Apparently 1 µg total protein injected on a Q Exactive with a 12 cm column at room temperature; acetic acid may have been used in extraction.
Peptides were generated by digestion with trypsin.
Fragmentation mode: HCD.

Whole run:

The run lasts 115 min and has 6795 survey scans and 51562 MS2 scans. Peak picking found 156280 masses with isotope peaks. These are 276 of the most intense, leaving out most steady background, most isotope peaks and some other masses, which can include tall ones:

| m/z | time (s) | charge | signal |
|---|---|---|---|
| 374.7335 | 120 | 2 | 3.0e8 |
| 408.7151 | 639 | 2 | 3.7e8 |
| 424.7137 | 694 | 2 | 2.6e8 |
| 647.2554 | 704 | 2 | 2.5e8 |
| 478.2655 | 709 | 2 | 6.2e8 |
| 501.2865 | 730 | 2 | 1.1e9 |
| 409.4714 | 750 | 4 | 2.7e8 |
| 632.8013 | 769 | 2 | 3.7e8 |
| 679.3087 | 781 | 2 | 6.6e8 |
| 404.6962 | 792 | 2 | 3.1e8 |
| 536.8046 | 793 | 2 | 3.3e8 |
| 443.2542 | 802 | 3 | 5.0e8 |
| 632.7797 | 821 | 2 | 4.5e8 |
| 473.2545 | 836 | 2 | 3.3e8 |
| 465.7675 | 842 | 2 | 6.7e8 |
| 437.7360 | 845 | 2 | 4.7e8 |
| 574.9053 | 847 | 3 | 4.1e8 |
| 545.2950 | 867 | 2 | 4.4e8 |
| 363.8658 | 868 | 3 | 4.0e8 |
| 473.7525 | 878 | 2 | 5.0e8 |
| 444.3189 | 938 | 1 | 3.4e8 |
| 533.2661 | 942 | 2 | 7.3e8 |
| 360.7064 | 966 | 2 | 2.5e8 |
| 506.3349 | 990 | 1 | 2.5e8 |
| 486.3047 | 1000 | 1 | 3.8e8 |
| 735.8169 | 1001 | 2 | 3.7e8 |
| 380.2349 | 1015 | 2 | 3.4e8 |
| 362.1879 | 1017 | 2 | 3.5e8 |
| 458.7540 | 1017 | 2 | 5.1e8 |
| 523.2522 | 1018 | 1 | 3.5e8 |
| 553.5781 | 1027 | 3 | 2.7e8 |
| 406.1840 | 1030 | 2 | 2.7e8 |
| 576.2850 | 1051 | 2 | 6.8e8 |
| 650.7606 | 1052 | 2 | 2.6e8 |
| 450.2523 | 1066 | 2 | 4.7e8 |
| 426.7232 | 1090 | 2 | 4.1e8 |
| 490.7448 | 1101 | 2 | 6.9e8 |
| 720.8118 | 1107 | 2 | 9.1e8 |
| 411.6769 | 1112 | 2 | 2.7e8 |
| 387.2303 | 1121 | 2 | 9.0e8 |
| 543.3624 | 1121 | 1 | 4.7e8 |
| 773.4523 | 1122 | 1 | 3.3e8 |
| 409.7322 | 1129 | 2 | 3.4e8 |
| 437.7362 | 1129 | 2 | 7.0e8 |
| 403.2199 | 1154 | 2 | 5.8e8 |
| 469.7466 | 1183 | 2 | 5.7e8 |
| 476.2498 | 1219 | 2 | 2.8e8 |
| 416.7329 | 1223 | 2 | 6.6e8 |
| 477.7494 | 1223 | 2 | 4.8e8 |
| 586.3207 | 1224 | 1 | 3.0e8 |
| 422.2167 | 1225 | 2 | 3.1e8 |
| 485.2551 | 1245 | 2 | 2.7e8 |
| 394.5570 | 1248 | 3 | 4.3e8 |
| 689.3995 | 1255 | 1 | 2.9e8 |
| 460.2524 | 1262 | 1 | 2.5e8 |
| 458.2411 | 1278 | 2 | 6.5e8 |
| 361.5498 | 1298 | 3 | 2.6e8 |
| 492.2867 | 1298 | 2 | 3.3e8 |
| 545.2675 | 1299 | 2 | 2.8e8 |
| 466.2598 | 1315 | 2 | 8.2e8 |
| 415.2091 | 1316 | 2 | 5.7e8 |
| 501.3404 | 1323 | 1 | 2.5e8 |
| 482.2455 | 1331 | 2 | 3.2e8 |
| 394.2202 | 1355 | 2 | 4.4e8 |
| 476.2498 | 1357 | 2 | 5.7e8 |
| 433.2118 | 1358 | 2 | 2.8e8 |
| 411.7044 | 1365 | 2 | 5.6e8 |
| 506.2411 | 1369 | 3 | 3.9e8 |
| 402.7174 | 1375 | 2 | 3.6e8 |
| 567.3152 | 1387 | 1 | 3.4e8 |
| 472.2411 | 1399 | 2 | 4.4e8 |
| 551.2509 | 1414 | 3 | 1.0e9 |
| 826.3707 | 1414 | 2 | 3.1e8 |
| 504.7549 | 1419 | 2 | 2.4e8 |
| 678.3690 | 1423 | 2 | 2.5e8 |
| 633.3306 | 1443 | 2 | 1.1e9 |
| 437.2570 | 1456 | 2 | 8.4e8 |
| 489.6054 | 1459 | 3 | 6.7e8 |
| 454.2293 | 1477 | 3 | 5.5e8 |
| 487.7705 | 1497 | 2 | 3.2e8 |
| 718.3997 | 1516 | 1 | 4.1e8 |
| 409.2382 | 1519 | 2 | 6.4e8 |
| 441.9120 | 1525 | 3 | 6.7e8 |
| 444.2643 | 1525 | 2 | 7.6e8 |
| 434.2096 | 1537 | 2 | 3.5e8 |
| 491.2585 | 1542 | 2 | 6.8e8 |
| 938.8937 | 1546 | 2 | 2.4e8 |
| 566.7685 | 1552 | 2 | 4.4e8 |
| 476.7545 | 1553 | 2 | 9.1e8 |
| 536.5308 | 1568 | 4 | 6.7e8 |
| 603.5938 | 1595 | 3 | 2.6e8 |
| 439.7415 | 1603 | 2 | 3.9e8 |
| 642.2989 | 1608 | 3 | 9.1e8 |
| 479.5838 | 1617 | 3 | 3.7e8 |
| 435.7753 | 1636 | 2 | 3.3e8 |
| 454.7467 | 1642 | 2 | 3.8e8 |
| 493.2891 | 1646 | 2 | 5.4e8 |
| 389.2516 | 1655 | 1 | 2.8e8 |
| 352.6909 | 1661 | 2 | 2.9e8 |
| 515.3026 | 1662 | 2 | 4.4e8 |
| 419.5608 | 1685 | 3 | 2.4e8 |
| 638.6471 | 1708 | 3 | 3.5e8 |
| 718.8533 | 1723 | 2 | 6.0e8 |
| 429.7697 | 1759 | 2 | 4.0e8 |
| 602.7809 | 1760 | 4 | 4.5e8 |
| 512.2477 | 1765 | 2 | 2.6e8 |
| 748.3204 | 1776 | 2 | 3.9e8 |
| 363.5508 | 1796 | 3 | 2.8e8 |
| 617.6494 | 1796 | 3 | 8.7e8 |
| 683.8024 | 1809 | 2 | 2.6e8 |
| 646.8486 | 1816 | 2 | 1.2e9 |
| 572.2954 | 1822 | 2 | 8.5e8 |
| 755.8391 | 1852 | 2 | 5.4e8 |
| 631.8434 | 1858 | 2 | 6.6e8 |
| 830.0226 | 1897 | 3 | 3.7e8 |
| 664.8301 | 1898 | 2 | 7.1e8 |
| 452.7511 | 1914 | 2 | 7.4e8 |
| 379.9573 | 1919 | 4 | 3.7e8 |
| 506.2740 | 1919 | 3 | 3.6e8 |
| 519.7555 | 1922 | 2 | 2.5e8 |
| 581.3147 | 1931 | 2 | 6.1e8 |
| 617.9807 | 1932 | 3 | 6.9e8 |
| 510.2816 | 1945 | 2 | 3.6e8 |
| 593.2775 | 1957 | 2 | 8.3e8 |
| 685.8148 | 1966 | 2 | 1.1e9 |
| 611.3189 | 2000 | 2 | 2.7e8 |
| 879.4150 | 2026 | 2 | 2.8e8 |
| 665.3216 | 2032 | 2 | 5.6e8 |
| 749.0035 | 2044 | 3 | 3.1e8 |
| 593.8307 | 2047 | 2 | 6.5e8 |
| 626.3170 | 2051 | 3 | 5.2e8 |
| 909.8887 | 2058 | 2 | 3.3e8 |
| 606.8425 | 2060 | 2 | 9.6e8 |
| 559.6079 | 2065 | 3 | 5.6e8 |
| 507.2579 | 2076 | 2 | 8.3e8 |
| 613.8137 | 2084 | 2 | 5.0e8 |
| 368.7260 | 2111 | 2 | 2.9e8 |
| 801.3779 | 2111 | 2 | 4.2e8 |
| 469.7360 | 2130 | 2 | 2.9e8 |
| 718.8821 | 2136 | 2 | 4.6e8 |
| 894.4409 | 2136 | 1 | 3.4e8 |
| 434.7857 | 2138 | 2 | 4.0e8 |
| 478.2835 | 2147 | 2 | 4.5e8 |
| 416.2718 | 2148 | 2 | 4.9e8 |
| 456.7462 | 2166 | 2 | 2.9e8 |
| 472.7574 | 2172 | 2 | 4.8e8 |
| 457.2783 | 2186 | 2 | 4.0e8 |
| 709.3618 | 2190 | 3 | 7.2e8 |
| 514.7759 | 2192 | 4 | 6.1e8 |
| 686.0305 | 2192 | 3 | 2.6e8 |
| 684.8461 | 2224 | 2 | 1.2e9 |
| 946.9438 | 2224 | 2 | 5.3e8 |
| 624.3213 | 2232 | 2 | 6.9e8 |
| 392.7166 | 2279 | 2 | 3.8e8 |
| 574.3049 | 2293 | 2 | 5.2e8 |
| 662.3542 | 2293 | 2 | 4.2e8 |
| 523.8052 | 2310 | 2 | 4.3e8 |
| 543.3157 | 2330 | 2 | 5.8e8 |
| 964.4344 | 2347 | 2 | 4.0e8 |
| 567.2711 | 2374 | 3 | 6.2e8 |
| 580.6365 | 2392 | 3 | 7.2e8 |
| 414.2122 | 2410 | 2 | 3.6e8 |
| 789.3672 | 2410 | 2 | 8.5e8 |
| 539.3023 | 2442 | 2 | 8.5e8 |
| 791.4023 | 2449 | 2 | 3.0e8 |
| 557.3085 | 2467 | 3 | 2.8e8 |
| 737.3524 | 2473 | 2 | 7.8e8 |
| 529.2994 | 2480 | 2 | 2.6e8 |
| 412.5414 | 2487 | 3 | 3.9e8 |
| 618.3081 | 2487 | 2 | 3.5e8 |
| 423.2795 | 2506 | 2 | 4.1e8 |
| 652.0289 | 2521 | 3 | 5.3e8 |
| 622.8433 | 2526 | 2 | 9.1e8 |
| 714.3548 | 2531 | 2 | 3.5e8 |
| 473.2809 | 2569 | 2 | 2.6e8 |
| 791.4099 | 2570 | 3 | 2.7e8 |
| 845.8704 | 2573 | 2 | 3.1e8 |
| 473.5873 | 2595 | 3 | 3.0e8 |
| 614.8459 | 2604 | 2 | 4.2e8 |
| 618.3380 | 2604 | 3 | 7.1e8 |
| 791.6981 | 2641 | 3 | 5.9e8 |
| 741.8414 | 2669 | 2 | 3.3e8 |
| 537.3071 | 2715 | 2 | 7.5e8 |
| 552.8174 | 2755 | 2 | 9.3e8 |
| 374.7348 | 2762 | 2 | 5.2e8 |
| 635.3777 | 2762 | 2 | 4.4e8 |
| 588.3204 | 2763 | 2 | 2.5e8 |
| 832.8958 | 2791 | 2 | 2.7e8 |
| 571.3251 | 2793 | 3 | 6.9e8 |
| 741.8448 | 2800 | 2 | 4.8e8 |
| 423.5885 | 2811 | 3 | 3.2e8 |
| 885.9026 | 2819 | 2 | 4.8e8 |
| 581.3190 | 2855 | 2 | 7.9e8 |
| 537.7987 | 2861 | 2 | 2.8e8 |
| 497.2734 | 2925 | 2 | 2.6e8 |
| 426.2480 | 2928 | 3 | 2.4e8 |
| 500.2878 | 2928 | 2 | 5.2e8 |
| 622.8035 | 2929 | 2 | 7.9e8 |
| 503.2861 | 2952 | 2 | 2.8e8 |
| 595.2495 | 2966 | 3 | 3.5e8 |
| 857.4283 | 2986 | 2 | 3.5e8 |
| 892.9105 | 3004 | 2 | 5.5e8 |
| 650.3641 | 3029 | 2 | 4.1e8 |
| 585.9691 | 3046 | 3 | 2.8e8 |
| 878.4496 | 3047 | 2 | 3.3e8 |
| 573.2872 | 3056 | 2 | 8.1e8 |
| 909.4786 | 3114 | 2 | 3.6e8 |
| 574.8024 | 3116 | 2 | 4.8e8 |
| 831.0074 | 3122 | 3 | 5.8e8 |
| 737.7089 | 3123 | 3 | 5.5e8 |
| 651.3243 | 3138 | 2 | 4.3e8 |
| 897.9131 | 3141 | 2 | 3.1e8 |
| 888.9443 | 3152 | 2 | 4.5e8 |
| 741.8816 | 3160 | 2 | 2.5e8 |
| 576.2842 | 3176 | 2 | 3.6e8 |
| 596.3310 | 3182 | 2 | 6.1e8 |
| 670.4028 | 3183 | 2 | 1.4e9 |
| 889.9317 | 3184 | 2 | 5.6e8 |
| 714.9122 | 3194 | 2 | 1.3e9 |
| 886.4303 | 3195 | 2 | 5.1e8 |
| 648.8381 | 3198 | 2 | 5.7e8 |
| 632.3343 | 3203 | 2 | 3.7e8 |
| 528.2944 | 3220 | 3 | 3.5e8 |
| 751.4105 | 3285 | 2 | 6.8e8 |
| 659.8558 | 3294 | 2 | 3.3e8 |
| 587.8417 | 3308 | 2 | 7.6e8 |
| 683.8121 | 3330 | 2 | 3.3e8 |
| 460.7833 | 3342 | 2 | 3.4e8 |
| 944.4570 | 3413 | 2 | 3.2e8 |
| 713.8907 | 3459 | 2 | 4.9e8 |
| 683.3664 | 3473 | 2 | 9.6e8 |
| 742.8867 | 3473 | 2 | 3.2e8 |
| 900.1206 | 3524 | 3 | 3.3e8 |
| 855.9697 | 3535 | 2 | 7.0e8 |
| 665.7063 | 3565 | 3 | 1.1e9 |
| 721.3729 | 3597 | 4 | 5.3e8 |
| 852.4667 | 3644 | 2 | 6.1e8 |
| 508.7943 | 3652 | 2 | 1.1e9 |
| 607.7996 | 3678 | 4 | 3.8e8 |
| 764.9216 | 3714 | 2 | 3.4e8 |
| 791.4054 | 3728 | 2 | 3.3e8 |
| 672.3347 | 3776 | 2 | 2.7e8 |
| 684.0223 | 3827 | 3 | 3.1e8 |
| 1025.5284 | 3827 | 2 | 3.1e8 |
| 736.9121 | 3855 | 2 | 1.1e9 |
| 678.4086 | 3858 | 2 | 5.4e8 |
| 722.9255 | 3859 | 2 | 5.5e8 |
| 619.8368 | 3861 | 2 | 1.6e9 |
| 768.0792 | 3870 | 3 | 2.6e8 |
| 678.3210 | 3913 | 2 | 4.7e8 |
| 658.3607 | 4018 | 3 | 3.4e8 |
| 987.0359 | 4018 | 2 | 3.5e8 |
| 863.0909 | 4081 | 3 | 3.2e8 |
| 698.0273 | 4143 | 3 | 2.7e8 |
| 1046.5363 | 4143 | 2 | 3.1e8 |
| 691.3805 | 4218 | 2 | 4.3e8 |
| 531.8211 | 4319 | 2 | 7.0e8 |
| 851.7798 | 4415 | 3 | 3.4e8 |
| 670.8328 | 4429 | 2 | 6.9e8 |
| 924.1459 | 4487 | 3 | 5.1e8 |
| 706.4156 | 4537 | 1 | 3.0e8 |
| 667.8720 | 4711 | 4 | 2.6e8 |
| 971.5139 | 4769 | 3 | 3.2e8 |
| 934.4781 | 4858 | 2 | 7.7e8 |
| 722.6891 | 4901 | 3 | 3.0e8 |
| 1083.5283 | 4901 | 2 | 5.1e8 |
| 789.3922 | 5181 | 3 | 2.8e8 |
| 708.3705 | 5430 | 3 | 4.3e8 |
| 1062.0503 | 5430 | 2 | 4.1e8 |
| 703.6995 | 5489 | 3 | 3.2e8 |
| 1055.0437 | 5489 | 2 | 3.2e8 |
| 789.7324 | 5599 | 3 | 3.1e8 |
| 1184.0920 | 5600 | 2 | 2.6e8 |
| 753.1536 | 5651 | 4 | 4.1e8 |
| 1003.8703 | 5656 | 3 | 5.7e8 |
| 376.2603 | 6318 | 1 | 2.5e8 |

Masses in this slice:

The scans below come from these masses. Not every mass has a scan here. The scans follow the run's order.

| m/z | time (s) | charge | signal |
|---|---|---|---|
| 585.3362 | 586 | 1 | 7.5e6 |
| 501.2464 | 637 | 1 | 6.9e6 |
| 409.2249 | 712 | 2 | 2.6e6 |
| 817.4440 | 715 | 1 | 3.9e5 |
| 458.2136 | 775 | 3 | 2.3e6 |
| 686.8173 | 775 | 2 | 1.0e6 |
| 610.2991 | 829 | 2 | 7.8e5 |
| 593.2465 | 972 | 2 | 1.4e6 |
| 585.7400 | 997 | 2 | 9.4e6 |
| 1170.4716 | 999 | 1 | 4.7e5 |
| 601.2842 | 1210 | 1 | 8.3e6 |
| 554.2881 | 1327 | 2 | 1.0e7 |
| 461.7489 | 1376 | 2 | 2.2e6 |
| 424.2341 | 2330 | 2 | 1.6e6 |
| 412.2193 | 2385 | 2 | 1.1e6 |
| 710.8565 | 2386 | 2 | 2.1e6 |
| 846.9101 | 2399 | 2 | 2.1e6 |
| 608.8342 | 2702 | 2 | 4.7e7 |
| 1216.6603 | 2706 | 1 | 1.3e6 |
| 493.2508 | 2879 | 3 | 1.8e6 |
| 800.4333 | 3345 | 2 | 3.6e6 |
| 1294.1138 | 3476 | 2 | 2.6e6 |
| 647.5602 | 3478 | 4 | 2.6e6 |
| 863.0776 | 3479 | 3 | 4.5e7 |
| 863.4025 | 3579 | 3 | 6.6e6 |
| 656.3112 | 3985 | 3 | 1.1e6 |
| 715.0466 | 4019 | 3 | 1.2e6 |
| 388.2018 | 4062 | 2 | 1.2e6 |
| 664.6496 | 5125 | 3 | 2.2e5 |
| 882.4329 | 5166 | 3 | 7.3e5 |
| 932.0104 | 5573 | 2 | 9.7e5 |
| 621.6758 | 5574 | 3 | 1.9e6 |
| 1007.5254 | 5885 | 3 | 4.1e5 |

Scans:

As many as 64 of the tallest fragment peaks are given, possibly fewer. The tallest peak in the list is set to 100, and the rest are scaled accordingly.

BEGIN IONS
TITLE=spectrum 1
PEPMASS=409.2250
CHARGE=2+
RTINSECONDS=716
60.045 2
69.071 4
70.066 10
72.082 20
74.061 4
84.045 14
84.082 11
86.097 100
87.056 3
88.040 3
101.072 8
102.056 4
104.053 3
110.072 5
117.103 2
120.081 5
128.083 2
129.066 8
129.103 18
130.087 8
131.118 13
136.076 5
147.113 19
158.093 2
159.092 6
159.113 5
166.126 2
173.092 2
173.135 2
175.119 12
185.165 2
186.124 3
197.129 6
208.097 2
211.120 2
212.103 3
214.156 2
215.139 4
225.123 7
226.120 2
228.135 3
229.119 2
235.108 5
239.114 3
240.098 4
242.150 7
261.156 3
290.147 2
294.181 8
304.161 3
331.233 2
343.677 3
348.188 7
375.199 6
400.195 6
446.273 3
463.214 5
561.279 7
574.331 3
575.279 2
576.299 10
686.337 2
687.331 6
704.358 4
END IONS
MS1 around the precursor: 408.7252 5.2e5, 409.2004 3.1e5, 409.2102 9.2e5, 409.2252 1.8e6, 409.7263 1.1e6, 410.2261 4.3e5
Putative peptide: IQLDSNK
Probability: 99%
Explained peaks:
ion	m/z
immonium S	60.05
immonium Q-NH3	84.05
immonium K-NH3	84.08
immonium L/I	86.10
immonium N	87.06
immonium D	88.04
immonium Q	101.07
y_1-H2O	129.10
y_1-NH3	130.09
y_1	147.11
a_2	214.16
b_2-NH3	225.12
int LD	229.12
b_2	242.15
y_2	261.16
y_6-H2O++	343.68
y_3	348.19
y_4	463.21
y_5	576.30
y_6-NH3	687.33
y_6	704.36

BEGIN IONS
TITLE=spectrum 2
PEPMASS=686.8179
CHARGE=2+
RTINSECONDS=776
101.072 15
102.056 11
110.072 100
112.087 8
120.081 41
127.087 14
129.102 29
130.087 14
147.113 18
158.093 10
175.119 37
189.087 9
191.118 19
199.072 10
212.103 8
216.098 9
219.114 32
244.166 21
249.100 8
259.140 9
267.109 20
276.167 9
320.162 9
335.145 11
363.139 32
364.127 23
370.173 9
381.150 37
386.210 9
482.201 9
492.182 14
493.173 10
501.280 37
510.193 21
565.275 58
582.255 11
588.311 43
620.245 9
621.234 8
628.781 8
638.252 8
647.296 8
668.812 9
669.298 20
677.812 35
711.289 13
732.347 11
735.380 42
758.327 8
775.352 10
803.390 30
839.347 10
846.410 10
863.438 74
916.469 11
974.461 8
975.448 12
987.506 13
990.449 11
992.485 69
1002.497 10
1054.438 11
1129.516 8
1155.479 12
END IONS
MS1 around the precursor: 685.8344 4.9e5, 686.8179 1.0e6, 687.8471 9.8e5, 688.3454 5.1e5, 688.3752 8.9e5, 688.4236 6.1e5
Putative peptide: ENHEQFSPQTR
Probability: 99%
Explained peaks:
ion	m/z
immonium Q	101.07
a_1	102.06
immonium H	110.07
immonium R-NH3	112.09
immonium F	120.08
y_1-NH3	158.09
y_1	175.12
a_2	216.10
int HE-H2O	249.10
y_2-NH3	259.14
int HE	267.11
y_2	276.17
b_3-H2O	363.14
b_3-NH3	364.13
b_3	381.15
y_3-H2O	386.21
a_4	482.20
b_4-H2O	492.18
b_4-NH3	493.17
y_4	501.28
b_4	510.19
y_9++	565.28
y_5	588.31
b_5-H2O	620.25
b_5-NH3	621.23
b_5	638.25
p-H2O++	677.81
y_6	735.38
y_7-NH3	846.41
y_7	863.44
y_8-H2O	974.46
y_8-NH3	975.45
y_8	992.49

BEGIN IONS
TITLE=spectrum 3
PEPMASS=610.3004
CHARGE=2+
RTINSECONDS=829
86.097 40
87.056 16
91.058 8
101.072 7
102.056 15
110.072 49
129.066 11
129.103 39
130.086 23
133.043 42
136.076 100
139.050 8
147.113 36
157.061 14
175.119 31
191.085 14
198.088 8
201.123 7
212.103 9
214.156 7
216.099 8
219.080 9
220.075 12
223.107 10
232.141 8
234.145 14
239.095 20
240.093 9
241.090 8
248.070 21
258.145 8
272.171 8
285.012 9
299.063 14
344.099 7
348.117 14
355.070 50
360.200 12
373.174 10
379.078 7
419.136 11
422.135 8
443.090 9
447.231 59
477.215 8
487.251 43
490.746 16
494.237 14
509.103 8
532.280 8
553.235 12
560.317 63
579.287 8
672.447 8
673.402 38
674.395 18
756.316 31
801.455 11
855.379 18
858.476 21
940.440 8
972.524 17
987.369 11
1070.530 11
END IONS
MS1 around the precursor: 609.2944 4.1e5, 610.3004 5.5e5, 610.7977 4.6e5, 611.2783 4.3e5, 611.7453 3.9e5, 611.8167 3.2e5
Putative peptide: C[Carbamidomethyl]SNGQIISQGR
Probability: 99%
Explained peaks:
ion	m/z
immonium L/I	86.10
immonium N	87.06
immonium Q	101.07
a_1	133.04
y_1	175.12
a_2	220.08
y_2	232.14
b_2	248.07
b_3-H2O	344.10
y_3	360.20
b_4	419.14
y_4	447.23
y_5	560.32
y_6	673.40
y_7	801.46
y_8	858.48
y_9	972.52

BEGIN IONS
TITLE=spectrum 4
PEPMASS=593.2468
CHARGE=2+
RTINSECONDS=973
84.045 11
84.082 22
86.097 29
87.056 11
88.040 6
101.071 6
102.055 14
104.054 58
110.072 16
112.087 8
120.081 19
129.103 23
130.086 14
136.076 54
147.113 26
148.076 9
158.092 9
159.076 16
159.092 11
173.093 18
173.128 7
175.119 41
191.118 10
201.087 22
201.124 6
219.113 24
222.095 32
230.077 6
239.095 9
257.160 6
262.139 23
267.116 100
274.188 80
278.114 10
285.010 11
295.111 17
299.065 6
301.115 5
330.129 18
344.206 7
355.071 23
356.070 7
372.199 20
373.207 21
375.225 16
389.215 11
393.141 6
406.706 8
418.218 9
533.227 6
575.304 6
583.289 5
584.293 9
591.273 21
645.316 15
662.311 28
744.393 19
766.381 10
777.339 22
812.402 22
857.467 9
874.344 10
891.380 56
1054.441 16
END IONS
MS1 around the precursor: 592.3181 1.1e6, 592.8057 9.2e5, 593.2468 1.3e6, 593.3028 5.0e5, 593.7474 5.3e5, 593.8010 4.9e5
Putative peptide: MYNDASDDVR
Probability: 99%
Explained peaks:
ion	m/z
immonium N	87.06
immonium D	88.04
immonium M	104.05
immonium R-NH3	112.09
immonium Y	136.08
y_1-NH3	158.09
int AS	159.08
y_1	175.12
int ND	230.08
y_2-NH3	257.16
a_2	267.12
y_2	274.19
int YN	278.11
b_2	295.11
int NDA	301.12
int DDV	330.13
y_3	389.22
int YND	393.14
y_5	591.27
y_6	662.31
y_7	777.34
y_8	891.38
y_9	1054.44

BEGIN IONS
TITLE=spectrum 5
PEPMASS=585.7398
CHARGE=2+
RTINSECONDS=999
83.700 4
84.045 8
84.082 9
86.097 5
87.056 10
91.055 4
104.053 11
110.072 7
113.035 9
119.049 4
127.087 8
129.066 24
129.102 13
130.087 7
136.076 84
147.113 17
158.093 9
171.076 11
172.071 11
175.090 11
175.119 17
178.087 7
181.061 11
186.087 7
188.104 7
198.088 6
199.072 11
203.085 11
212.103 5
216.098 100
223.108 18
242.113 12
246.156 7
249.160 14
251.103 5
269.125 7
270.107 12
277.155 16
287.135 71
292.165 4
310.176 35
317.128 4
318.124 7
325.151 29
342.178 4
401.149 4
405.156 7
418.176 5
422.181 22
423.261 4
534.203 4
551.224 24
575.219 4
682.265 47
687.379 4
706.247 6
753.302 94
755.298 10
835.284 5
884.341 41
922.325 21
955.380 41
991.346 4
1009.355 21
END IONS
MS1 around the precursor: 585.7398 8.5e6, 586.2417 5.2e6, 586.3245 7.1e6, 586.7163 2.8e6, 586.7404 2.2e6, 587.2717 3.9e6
Putative peptide: TNAMAMESC[Carbamidomethyl]R
Probability: 99%
Explained peaks:
ion	m/z
immonium E-H2O	84.05
immonium N	87.06
immonium M	104.05
y_1-NH3	158.09
int AM-CO	175.09
y_1	175.12
int NA	186.09
a_2	188.10
b_2-H2O	198.09
b_2-NH3	199.07
int AM	203.09
b_2	216.10
b_3-H2O	269.13
b_3-NH3	270.11
b_3	287.14
int NAM	317.13
y_2-NH3	318.12
b_4-NH3	401.15
y_3-NH3	405.16
b_4	418.18
y_3	422.18
y_4-NH3	534.20
y_4	551.22
y_5	682.27
y_6	753.30
y_7	884.34
y_8	955.38

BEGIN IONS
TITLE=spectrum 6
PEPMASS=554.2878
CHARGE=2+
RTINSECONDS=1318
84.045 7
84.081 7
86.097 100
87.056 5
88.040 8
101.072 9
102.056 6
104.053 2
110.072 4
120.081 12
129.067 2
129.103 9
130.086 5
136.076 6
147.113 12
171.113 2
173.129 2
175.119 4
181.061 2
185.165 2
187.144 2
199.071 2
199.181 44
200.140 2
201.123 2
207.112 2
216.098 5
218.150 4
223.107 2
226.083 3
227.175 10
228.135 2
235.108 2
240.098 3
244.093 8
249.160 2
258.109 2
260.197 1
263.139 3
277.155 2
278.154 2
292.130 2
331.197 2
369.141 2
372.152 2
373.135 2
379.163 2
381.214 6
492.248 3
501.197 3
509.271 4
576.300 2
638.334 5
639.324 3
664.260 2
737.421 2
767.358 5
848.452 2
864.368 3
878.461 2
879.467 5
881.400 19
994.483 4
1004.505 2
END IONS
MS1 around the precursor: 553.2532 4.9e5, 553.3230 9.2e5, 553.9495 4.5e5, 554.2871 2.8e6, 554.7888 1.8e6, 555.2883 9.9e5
Putative peptide: LLNEEQYAK
Probability: 99%
Explained peaks:
ion	m/z
immonium E-H2O	84.05
immonium K-NH3	84.08
immonium L/I	86.10
immonium N	87.06
immonium Q	101.07
immonium E	102.06
y_1-H2O	129.10
y_1-NH3	130.09
immonium Y	136.08
y_1	147.11
a_2	199.18
y_2-H2O	200.14
y_2-NH3	201.12
int YA-CO	207.11
int NE-CO	216.10
y_2	218.15
int NE-H2O	226.08
b_2	227.18
int LN	228.14
int YA	235.11
int EQ-H2O	240.10
int NE	244.09
int EQ	258.11
int QY	292.13
int NEE	373.14
y_3	381.21
y_4-NH3	492.25
int NEEQ	501.20
y_4	509.27
y_6	767.36
y_7-NH3	864.37
y_7	881.40
y_8	994.48

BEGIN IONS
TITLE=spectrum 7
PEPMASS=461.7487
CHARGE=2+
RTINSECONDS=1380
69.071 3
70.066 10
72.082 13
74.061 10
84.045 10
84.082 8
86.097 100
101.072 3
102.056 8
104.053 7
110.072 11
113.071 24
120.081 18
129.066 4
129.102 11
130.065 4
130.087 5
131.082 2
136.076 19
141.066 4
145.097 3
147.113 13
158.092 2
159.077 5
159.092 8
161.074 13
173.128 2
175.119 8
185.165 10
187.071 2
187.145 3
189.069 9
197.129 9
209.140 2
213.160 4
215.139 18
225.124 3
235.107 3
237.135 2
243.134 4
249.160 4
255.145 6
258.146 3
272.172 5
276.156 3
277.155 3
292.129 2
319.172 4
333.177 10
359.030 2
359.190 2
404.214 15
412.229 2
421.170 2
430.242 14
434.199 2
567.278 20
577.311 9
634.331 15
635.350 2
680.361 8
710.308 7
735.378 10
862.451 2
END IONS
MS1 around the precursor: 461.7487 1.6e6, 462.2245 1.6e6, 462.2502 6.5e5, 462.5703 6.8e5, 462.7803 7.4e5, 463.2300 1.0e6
Putative peptide: ELIYAGEK
Probability: 99%
Explained peaks:
ion	m/z
immonium E-H2O	84.05
immonium K-NH3	84.08
immonium L/I	86.10
int AG-CO	101.07
a_1	102.06
int AG	129.07
y_1-H2O	129.10
y_1-NH3	130.09
immonium Y	136.08
y_1	147.11
int GE-CO	159.08
int GE	187.07
a_2	215.14
b_2-H2O	225.12
int YA	235.11
b_2	243.13
int IY-CO	249.16
y_2-H2O	258.15
y_2	276.16
int IY	277.16
int YAG	292.13
y_3	333.18
y_4	404.21
int YAGE	421.17
y_5	567.28
y_6	680.36

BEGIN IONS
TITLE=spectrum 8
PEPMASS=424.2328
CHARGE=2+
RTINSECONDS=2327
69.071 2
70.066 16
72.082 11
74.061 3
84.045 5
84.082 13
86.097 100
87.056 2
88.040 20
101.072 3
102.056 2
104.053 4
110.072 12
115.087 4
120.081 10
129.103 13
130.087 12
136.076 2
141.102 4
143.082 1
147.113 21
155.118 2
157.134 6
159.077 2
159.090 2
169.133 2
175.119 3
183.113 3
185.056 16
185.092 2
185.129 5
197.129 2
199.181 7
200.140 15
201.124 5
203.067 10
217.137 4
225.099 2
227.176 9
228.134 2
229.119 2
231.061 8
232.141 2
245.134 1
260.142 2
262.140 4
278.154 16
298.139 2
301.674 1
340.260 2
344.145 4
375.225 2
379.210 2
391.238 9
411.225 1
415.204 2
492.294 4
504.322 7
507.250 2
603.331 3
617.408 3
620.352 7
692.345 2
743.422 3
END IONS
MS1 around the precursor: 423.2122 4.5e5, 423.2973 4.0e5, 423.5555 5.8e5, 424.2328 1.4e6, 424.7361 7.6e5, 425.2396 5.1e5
Putative peptide: DDLIIMK
Probability: 99%
Explained peaks:
ion	m/z
immonium K-NH3	84.08
immonium L/I	86.10
a_1	88.04
immonium M	104.05
y_1-H2O	129.10
y_1-NH3	130.09
y_1	147.11
int LI-CO	199.18
int DL-CO	201.12
a_2	203.07
int IM-CO	217.14
int LI	227.18
int DL	229.12
b_2	231.06
int IM	245.13
y_2-H2O	260.14
y_2	278.15
int LII	340.26
b_3	344.15
y_3	391.24
y_4	504.32
y_5	617.41

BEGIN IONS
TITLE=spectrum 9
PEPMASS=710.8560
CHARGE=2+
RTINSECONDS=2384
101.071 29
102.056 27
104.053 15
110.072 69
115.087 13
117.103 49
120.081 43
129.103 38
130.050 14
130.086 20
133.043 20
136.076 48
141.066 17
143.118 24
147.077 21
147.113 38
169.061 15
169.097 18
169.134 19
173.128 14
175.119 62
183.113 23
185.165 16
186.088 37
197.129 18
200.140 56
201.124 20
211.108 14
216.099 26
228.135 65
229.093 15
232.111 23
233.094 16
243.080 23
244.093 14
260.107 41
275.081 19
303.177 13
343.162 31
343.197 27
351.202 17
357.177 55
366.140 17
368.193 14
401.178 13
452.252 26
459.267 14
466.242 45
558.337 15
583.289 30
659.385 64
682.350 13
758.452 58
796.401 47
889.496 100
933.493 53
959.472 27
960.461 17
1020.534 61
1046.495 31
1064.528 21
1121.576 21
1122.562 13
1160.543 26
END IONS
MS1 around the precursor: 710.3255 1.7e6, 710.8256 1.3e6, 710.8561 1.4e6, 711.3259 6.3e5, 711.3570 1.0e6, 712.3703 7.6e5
Putative peptide: ANNTMMVTVNGIR
Probability: 99%
Explained peaks:
ion	m/z
immonium M	104.05
b_2-NH3	169.06
y_1	175.12
b_2	186.09
b_4	401.18
y_4	459.27
y_5	558.34
y_6	659.39
y_7	758.45
y_8	889.50
y_9	1020.53
y_10	1121.58
Further peaks fit a co-eluting peptide: VC[Carbamidomethyl]NSYGGVMTGFK [z=2] - y_1 147.11, b_2 260.11, y_3 351.20, y_4 452.25, y_5 583.29, y_8 796.40, y_9 959.47, y_10 1046.50, y_11 1160.54

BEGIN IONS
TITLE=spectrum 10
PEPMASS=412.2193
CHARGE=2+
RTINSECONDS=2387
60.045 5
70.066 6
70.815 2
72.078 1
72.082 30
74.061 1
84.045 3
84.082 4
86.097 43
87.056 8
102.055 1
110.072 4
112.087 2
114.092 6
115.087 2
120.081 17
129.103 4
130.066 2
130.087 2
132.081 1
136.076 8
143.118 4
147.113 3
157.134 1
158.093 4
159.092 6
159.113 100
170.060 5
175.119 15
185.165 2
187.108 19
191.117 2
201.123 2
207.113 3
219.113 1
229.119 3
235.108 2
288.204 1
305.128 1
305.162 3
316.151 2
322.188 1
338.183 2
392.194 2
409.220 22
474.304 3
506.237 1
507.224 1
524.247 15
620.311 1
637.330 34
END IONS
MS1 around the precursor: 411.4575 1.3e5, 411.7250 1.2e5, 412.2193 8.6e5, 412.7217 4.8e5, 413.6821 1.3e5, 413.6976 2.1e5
Putative peptide: SVLDSFR
Probability: 99%
Explained peaks:
ion	m/z
a_1	60.05
immonium V	72.08
immonium L/I	86.10
immonium R-NH3	112.09
immonium F	120.08
y_1-NH3	158.09
a_2	159.11
y_1	175.12
b_2	187.11
int LD-CO	201.12
int SF-CO	207.11
int LD	229.12
int SF	235.11
y_2-NH3	305.16
int LDS	316.15
y_2	322.19
y_3-NH3	392.19
y_3	409.22
y_4-H2O	506.24
y_4-NH3	507.22
y_4	524.25
y_5	637.33

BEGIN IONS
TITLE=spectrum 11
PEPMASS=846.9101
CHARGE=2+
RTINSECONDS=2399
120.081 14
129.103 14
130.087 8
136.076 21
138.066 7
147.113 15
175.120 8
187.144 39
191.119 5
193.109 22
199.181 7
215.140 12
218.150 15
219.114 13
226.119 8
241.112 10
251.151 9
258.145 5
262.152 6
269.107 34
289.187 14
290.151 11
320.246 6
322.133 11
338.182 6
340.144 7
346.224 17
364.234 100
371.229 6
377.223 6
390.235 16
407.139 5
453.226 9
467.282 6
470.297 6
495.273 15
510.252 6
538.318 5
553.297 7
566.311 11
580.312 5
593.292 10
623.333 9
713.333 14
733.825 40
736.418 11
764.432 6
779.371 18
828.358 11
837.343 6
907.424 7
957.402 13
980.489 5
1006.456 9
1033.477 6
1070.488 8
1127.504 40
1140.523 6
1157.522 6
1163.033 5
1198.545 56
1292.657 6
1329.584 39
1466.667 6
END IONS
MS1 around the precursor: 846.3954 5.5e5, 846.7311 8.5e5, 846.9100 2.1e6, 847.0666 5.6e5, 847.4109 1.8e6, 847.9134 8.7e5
Putative peptide: LLHMAGIEDC[Carbamidomethyl]YTAAK
Probability: 99%
Explained peaks:
ion	m/z
y_1-H2O	129.10
y_1-NH3	130.09
immonium Y	136.08
y_1	147.11
a_2	199.18
y_2	218.15
int HM-CO	241.11
int LH	251.15
int HM	269.11
y_3	289.19
int HMA	340.14
b_3-H2O	346.22
b_3	364.23
y_4	390.24
int LHMA	453.23
a_4	467.28
b_4	495.27
a_5	538.32
y_5	553.30
b_5	566.31
b_6	623.33
y_6	713.33
y_13++	733.83
b_7	736.42
y_7	828.36
y_8	957.40
b_9	980.49
y_9	1070.49
y_10	1127.50
b_10	1140.52
y_11	1198.55
y_12	1329.58

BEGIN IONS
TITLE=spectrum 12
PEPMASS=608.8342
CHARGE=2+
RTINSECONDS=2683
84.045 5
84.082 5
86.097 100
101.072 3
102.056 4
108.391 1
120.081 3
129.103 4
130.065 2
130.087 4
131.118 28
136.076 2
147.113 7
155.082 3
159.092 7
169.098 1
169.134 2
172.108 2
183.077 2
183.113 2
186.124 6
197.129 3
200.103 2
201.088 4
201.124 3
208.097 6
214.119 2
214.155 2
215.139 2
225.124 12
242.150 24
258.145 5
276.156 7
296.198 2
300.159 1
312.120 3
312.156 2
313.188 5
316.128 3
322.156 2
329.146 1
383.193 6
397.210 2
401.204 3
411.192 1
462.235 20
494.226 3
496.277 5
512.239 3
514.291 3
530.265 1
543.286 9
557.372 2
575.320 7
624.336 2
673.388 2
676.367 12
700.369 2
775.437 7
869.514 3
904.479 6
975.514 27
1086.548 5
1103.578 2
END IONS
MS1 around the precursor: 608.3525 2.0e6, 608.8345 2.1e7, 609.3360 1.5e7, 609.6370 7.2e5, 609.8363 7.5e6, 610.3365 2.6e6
Putative peptide: IQAEVTLWEK
Probability: 99%
Explained peaks:
ion	m/z
immonium E-H2O	84.05
immonium K-NH3	84.08
immonium L/I	86.10
immonium Q	101.07
immonium E	102.06
y_1-H2O	129.10
y_1-NH3	130.09
y_1	147.11
immonium W	159.09
int QA-CO	172.11
int AE-H2O	183.08
int VT-H2O	183.11
int TL-H2O	197.13
int QA	200.10
int AE	201.09
int VT	201.12
a_2	214.16
int TL	215.14
b_2-NH3	225.12
b_2	242.15
y_2-H2O	258.15
y_2	276.16
b_3	313.19
int WE	316.13
int QAE	329.15
int AEVT	401.20
y_3	462.24
int TLWE	530.27
y_9-H2O++	543.29
y_4	575.32
b_6-H2O	624.34
y_5	676.37
y_6	775.44
y_7	904.48
y_8	975.51
y_9-NH3	1086.55
y_9	1103.58

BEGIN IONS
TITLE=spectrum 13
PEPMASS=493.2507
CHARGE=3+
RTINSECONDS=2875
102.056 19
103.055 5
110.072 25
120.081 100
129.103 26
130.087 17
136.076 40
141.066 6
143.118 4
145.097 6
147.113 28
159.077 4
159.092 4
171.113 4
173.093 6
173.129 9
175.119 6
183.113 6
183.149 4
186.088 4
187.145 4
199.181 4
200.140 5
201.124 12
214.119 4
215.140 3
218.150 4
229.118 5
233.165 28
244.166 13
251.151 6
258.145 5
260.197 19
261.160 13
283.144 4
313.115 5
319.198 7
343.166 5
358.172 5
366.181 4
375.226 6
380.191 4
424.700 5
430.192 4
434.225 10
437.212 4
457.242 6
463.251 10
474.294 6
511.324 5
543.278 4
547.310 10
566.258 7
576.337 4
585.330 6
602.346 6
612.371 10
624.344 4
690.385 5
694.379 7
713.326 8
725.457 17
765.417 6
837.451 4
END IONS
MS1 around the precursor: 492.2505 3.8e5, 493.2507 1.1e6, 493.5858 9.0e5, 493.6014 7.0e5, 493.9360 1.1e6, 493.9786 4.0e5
Putative peptide: ADLHEFYQVDLK
Probability: 99%
Explained peaks:
ion	m/z
immonium E	102.06
immonium H	110.07
immonium F	120.08
y_1-H2O	129.10
y_1-NH3	130.09
immonium Y	136.08
y_1	147.11
a_2	159.08
int DL-CO	201.12
int DL	229.12
int LH	251.15
y_2	260.20
int DLH	366.18
y_3	375.23
int LHE	380.19
b_4	437.21
y_4	474.29
b_5	566.26
y_5-NH3	585.33
y_5	602.35
b_6	713.33
y_6	765.42

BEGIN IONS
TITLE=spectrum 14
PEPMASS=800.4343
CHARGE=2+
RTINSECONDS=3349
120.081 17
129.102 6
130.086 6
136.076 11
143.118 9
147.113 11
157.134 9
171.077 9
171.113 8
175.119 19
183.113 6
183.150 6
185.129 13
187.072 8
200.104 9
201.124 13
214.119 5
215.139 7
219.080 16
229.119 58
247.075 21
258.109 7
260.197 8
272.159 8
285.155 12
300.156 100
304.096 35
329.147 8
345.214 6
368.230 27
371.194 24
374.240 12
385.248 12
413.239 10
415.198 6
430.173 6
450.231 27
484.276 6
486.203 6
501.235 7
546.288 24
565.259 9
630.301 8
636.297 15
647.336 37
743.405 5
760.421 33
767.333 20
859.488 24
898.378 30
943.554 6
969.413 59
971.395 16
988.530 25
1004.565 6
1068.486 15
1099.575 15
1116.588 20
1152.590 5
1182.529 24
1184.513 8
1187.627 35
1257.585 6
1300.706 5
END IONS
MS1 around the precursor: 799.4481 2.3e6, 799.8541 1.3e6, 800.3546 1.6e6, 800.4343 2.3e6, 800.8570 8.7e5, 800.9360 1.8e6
Putative peptide: IDALAQEVLTGDNLK
Probability: 99%
Explained peaks:
ion	m/z
y_1-H2O	129.10
y_1-NH3	130.09
y_1	147.11
int AL-CO	157.13
int AL	185.13
int DA	187.07
int AQ	200.10
a_2	201.12
int LT	215.14
b_2	229.12
int QE	258.11
y_2	260.20
a_3	272.16
b_3	300.16
int AQE	329.15
int DALA	371.19
y_3	374.24
a_4	385.25
b_4	413.24
b_5	484.28
y_5	546.29
y_6	647.34
y_7	760.42
y_8	859.49
y_9	988.53
y_10	1116.59
y_11	1187.63
y_12	1300.71
Further peaks fit a co-eluting peptide: DMGLNVAMMADSTSR [z=2] - y_1 175.12, b_2 247.08, b_3 304.10, y_4 450.23, y_5 565.26, y_6 636.30, y_7 767.33, y_8 898.38, y_9 969.41, y_10 1068.49, y_11 1182.53

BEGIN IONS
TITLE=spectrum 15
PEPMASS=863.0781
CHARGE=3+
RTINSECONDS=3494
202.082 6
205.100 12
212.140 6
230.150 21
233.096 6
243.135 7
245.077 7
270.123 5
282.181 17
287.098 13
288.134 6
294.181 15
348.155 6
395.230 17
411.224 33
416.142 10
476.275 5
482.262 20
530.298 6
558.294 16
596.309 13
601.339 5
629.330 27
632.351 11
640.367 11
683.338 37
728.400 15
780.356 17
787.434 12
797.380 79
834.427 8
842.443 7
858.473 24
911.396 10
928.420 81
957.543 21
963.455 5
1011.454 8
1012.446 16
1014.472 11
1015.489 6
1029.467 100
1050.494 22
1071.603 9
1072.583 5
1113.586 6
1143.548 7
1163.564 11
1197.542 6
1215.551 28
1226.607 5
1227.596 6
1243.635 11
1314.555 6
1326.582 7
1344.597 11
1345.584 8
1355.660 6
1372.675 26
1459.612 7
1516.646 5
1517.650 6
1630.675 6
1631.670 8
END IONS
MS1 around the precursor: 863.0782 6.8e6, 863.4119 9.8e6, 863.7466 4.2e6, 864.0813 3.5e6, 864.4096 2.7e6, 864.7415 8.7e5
Putative peptide: TKPALEFAVNGDEWTMNSNSTFK
Probability: 99%
Explained peaks:
ion	m/z
int NS	202.08
int TM-CO	205.10
b_2-H2O	212.14
b_2	230.15
int TM	233.10
int LE	243.14
int DE	245.08
int WT-H2O	270.12
int PAL	282.18
int NGD	287.10
int WT	288.13
y_2	294.18
int EFA	348.16
y_3	395.23
int PALE	411.22
int NGDE	416.14
y_4	482.26
int PALEF	558.29
y_5	596.31
int PALEFA	629.33
b_6	640.37
y_6	683.34
y_7-NH3	780.36
b_7	787.43
y_7	797.38
b_8	858.47
y_8-NH3	911.40
y_8	928.42
b_9	957.54
y_9-H2O	1011.45
y_9-NH3	1012.45
y_9	1029.47
y_10-H2O	1197.54
y_10	1215.55
b_12-NH3	1226.61
b_12	1243.64
y_11-H2O	1326.58
y_11	1344.60
b_13-NH3	1355.66
b_13	1372.68
y_12	1459.61
y_13	1516.65
y_13 isotope	1517.65
y_14	1630.68
y_14 isotope	1631.67

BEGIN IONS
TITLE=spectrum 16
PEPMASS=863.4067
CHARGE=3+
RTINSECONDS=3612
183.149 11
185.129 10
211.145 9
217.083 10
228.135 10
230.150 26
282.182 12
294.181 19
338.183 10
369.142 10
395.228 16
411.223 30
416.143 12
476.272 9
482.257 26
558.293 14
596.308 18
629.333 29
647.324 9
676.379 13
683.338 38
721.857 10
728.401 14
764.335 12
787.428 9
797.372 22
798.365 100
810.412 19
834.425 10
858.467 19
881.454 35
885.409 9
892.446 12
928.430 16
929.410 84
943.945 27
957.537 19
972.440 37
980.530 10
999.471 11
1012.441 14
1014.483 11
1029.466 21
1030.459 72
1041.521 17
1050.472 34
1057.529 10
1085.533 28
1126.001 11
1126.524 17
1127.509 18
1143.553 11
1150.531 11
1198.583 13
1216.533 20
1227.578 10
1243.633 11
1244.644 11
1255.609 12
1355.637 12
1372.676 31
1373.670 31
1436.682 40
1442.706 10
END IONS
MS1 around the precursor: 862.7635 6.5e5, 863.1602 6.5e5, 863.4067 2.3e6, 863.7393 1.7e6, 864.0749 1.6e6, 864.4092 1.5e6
Against scan 15, the neutral mass is about 0.99 Da heavier. Recurring here: that scan's b_9, b_12, b_13, y_2, y_3, y_4, y_5 and y_6. Moved by the same mass: scan 15's y_7 to 798.37, y_8 to 929.41, y_9 to 1030.46, y_10 to 1216.53.
Putative peptide: TKPALEFAVNGDEWTMN[Deamidated]SNSTFK
Probability: 98%
Explained peaks:
ion	m/z
int AL	185.13
b_2	230.15
int PAL	282.18
y_2	294.18
y_3	395.23
int PALE	411.22
int NGDE	416.14
y_4	482.26
int PALEF	558.29
y_5	596.31
int PALEFA	629.33
y_6	683.34
b_7	787.43
y_7	798.37
b_8	858.47
y_8	929.41
b_9	957.54
y_9-H2O	1012.44
y_9	1030.46
y_10	1216.53
b_12	1243.63
b_12 isotope	1244.64
b_13-NH3	1355.64
b_13	1372.68
b_13 isotope	1373.67

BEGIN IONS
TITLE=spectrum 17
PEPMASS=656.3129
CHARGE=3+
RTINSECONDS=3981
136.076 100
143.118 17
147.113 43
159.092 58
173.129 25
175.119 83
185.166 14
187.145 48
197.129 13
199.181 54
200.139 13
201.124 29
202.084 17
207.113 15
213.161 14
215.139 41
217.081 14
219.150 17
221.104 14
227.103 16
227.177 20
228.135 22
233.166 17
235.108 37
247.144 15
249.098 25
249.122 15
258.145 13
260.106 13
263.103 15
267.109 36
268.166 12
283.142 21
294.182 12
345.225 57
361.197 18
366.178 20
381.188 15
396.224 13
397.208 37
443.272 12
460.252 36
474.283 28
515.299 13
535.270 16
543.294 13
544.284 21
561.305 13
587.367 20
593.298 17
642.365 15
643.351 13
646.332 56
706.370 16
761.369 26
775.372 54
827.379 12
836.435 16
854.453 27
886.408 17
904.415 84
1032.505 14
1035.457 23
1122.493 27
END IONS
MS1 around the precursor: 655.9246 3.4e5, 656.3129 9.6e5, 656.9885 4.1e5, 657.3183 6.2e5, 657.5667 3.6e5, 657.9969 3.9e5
Putative peptide: QATLFVANSMEEWDAVR
Probability: 90%
Explained peaks:
ion	m/z
immonium W	159.09
y_1	175.12
b_3-H2O	283.14
y_3	345.23
b_4-H2O	396.22
b_4-NH3	397.21
y_4	460.25
b_5-H2O	543.29
b_5	561.31
b_6-H2O	642.37
b_6-NH3	643.35
y_5	646.33
y_6	775.37
y_7-H2O	886.41
y_7	904.42
y_8	1035.46
y_9	1122.49

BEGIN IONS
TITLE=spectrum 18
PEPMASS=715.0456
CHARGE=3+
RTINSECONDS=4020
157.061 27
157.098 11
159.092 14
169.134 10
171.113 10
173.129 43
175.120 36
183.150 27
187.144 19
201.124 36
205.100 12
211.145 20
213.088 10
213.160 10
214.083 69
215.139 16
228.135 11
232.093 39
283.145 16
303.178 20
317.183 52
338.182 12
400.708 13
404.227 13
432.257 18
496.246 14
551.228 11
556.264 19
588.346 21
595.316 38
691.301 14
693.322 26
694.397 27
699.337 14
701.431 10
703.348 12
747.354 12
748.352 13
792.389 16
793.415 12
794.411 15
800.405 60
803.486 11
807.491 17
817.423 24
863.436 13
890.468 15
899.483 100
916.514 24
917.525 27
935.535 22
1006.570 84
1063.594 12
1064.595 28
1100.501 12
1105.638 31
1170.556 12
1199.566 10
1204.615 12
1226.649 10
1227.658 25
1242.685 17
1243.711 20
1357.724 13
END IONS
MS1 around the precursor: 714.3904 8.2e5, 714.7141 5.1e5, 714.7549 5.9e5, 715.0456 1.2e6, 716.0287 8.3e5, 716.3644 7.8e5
Putative peptide: SSGIPLTEDHVAQLVYSVAR isolated at M+1
Probability: 99%
Explained peaks:
ion	m/z
b_2-H2O	157.06
int GI	171.11
y_1	175.12
int IP-CO	183.15
int LT-CO	187.14
int IP	211.15
int LV	213.16
b_3-H2O	214.08
int LT	215.14
b_3	232.09
y_4	432.26
int PLTED	556.26
y_5	595.32
int PLTEDH	693.32
y_14++	794.41
y_16-H2O++	890.47
y_16++	899.48
y_8-H2O	917.53
y_8	935.54
y_9	1006.57
y_10	1105.64
y_12	1357.72

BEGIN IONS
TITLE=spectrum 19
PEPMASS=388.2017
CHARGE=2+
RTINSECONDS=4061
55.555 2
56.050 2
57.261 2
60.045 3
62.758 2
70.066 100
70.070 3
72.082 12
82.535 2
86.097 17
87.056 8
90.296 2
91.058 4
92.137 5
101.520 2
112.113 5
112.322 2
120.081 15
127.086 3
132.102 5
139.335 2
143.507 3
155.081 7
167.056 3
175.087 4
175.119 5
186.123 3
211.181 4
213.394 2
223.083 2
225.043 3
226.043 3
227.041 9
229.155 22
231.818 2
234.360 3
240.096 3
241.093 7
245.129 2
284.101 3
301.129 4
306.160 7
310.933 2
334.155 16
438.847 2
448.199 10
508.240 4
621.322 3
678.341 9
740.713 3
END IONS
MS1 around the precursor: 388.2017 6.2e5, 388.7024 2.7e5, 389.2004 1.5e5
Putative peptide: PGLMAMR
Probability: 75%
Close rivals: another sequence or form (prob. 25%)
Explained peaks:
ion	m/z
immonium P	70.07
immonium L/I	86.10
a_2	127.09
b_2	155.08
y_1	175.12
y_2	306.16
y_4	508.24
y_5	621.32
y_6	678.34

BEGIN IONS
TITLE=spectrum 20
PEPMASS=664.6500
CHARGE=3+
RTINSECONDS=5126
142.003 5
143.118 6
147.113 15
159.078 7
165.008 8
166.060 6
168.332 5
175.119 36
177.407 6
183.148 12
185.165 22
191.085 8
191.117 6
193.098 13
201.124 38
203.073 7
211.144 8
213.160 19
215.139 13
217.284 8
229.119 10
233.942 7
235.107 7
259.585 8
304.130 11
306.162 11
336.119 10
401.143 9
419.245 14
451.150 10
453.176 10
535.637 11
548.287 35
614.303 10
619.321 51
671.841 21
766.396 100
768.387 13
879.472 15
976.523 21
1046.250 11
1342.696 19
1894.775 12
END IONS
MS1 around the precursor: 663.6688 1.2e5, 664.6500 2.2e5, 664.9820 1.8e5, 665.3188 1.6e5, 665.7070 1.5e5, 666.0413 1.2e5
Putative peptide: FSSMLGYDDPLFAELMR
Probability: 99%
Explained peaks:
ion	m/z
y_1	175.12
int PL-CO	183.15
int PL	211.14
b_2	235.11
b_3-H2O	304.13
y_2	306.16
int GYD	336.12
y_3	419.25
b_4	453.18
y_4	548.29
y_5	619.32
y_6	766.40
y_7	879.47
y_8	976.52

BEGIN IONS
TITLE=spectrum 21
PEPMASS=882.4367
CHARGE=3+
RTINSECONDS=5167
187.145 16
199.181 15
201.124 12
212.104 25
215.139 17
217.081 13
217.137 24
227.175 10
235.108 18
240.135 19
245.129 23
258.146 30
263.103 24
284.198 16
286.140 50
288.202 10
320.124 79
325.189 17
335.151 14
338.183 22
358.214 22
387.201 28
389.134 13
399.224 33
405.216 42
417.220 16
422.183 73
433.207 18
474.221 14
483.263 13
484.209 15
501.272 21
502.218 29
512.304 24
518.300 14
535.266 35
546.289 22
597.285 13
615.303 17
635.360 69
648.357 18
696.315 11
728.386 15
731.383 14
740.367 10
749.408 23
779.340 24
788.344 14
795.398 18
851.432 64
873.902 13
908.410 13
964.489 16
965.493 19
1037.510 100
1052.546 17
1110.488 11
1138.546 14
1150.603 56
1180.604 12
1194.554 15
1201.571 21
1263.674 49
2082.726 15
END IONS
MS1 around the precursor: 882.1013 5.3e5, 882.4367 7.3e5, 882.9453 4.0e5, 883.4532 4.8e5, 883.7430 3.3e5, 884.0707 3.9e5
Putative peptide: LEDVNEAKREIDC[Carbamidomethyl]AAEHFTQIR isolated at M+1
Probability: 30%
Close rivals: another sequence or form (prob. 70%)
Explained peaks:
ion	m/z
a_2	215.14
y_2	288.20
y_8++	501.27
y_16-NH3++	964.49
y_17++	1037.51
y_20++	1201.57

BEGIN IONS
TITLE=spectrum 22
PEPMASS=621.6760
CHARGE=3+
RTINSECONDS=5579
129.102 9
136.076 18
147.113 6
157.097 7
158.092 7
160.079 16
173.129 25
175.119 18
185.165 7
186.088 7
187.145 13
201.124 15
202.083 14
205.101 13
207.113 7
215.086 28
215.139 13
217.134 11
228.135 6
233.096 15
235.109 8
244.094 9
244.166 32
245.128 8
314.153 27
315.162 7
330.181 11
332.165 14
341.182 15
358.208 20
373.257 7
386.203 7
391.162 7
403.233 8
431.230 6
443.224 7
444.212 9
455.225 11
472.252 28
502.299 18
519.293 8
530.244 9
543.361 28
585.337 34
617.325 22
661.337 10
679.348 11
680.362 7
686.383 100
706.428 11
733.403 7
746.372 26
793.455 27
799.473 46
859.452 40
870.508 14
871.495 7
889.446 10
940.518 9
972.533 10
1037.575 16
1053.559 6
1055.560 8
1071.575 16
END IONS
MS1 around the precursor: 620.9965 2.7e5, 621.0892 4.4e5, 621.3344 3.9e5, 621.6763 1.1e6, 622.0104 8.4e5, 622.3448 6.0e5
Putative peptide: MTVLSFISNALTLNNPK
Probability: 99%
Explained peaks:
ion	m/z
y_1-H2O	129.10
y_1	147.11
int NA-CO	158.09
int TV-CO	173.13
int NA	186.09
int LT-CO	187.15
int TV	201.12
int SN	202.08
a_2	205.10
int SF-CO	207.11
b_2-H2O	215.09
int LT	215.14
int LN	228.14
b_2	233.10
int SF	235.11
y_2	244.17
b_3-H2O	314.15
b_3	332.17
y_3-NH3	341.18
y_3	358.21
int ISNA	386.20
int TLNN	443.22
y_4-NH3	455.23
y_4	472.25
y_5	585.34
b_6-H2O	661.34
b_6	679.35
y_6	686.38
y_7	799.47
y_8	870.51
y_10	1071.58

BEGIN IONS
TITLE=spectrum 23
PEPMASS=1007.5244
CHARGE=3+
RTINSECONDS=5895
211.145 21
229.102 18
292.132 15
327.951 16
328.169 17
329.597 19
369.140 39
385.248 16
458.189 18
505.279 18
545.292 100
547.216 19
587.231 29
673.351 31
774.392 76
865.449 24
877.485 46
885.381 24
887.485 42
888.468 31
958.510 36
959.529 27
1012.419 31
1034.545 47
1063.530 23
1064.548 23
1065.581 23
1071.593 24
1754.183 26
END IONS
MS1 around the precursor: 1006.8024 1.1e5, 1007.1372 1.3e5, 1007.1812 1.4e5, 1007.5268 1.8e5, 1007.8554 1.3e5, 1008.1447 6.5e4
Putative peptide: ATDSNLDSVSLAYQQILELALTQPC[Carbamidomethyl]LR isolated at M+1
Probability: 60%
Close rivals: another sequence or form (prob. 40%)
Explained peaks:
ion	m/z
y_4	545.29
y_5	673.35
y_6	774.39
b_9-H2O	885.38
y_7	887.49
y_8	958.51
y_9	1071.59

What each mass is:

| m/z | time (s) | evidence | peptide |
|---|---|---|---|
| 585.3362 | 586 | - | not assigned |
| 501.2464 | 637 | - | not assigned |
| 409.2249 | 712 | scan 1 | IQLDSNK |
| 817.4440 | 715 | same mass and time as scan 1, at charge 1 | IQLDSNK |
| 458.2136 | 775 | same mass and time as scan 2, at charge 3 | ENHEQFSPQTR |
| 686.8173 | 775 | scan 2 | ENHEQFSPQTR |
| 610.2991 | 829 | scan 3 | C[Carbamidomethyl]SNGQIISQGR |
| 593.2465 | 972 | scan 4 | MYNDASDDVR |
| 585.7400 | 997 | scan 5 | TNAMAMESC[Carbamidomethyl]R |
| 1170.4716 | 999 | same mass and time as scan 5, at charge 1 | TNAMAMESC[Carbamidomethyl]R |
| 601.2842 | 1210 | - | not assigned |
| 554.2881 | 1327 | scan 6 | LLNEEQYAK |
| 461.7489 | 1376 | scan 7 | ELIYAGEK |
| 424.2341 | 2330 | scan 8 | DDLIIMK |
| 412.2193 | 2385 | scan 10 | SVLDSFR |
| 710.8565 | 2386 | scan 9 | ANNTMMVTVNGIR |
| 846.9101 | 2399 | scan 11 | LLHMAGIEDC[Carbamidomethyl]YTAAK |
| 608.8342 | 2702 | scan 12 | IQAEVTLWEK |
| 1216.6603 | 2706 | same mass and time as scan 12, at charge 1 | IQAEVTLWEK |
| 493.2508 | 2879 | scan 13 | ADLHEFYQVDLK |
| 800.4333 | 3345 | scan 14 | IDALAQEVLTGDNLK |
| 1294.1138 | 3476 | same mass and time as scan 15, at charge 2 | TKPALEFAVNGDEWTMNSNSTFK |
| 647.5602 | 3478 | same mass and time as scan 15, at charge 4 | TKPALEFAVNGDEWTMNSNSTFK |
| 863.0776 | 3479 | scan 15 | TKPALEFAVNGDEWTMNSNSTFK |
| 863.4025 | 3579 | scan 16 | TKPALEFAVNGDEWTMN[Deamidated]SNSTFK |
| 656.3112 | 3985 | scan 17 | QATLFVANSMEEWDAVR |
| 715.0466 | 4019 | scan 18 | SSGIPLTEDHVAQLVYSVAR isolated at M+1 |
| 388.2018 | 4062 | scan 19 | PGLMAMR (uncertain) |
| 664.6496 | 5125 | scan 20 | FSSMLGYDDPLFAELMR |
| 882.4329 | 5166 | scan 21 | LEDVNEAKREIDC[Carbamidomethyl]AAEHFTQIR isolated at M+1 (only a guess) |
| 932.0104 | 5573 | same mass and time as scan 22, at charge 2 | MTVLSFISNALTLNNPK |
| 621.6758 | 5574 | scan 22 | MTVLSFISNALTLNNPK |
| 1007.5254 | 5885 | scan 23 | ATDSNLDSVSLAYQQILELALTQPC[Carbamidomethyl]LR isolated at M+1 (uncertain) |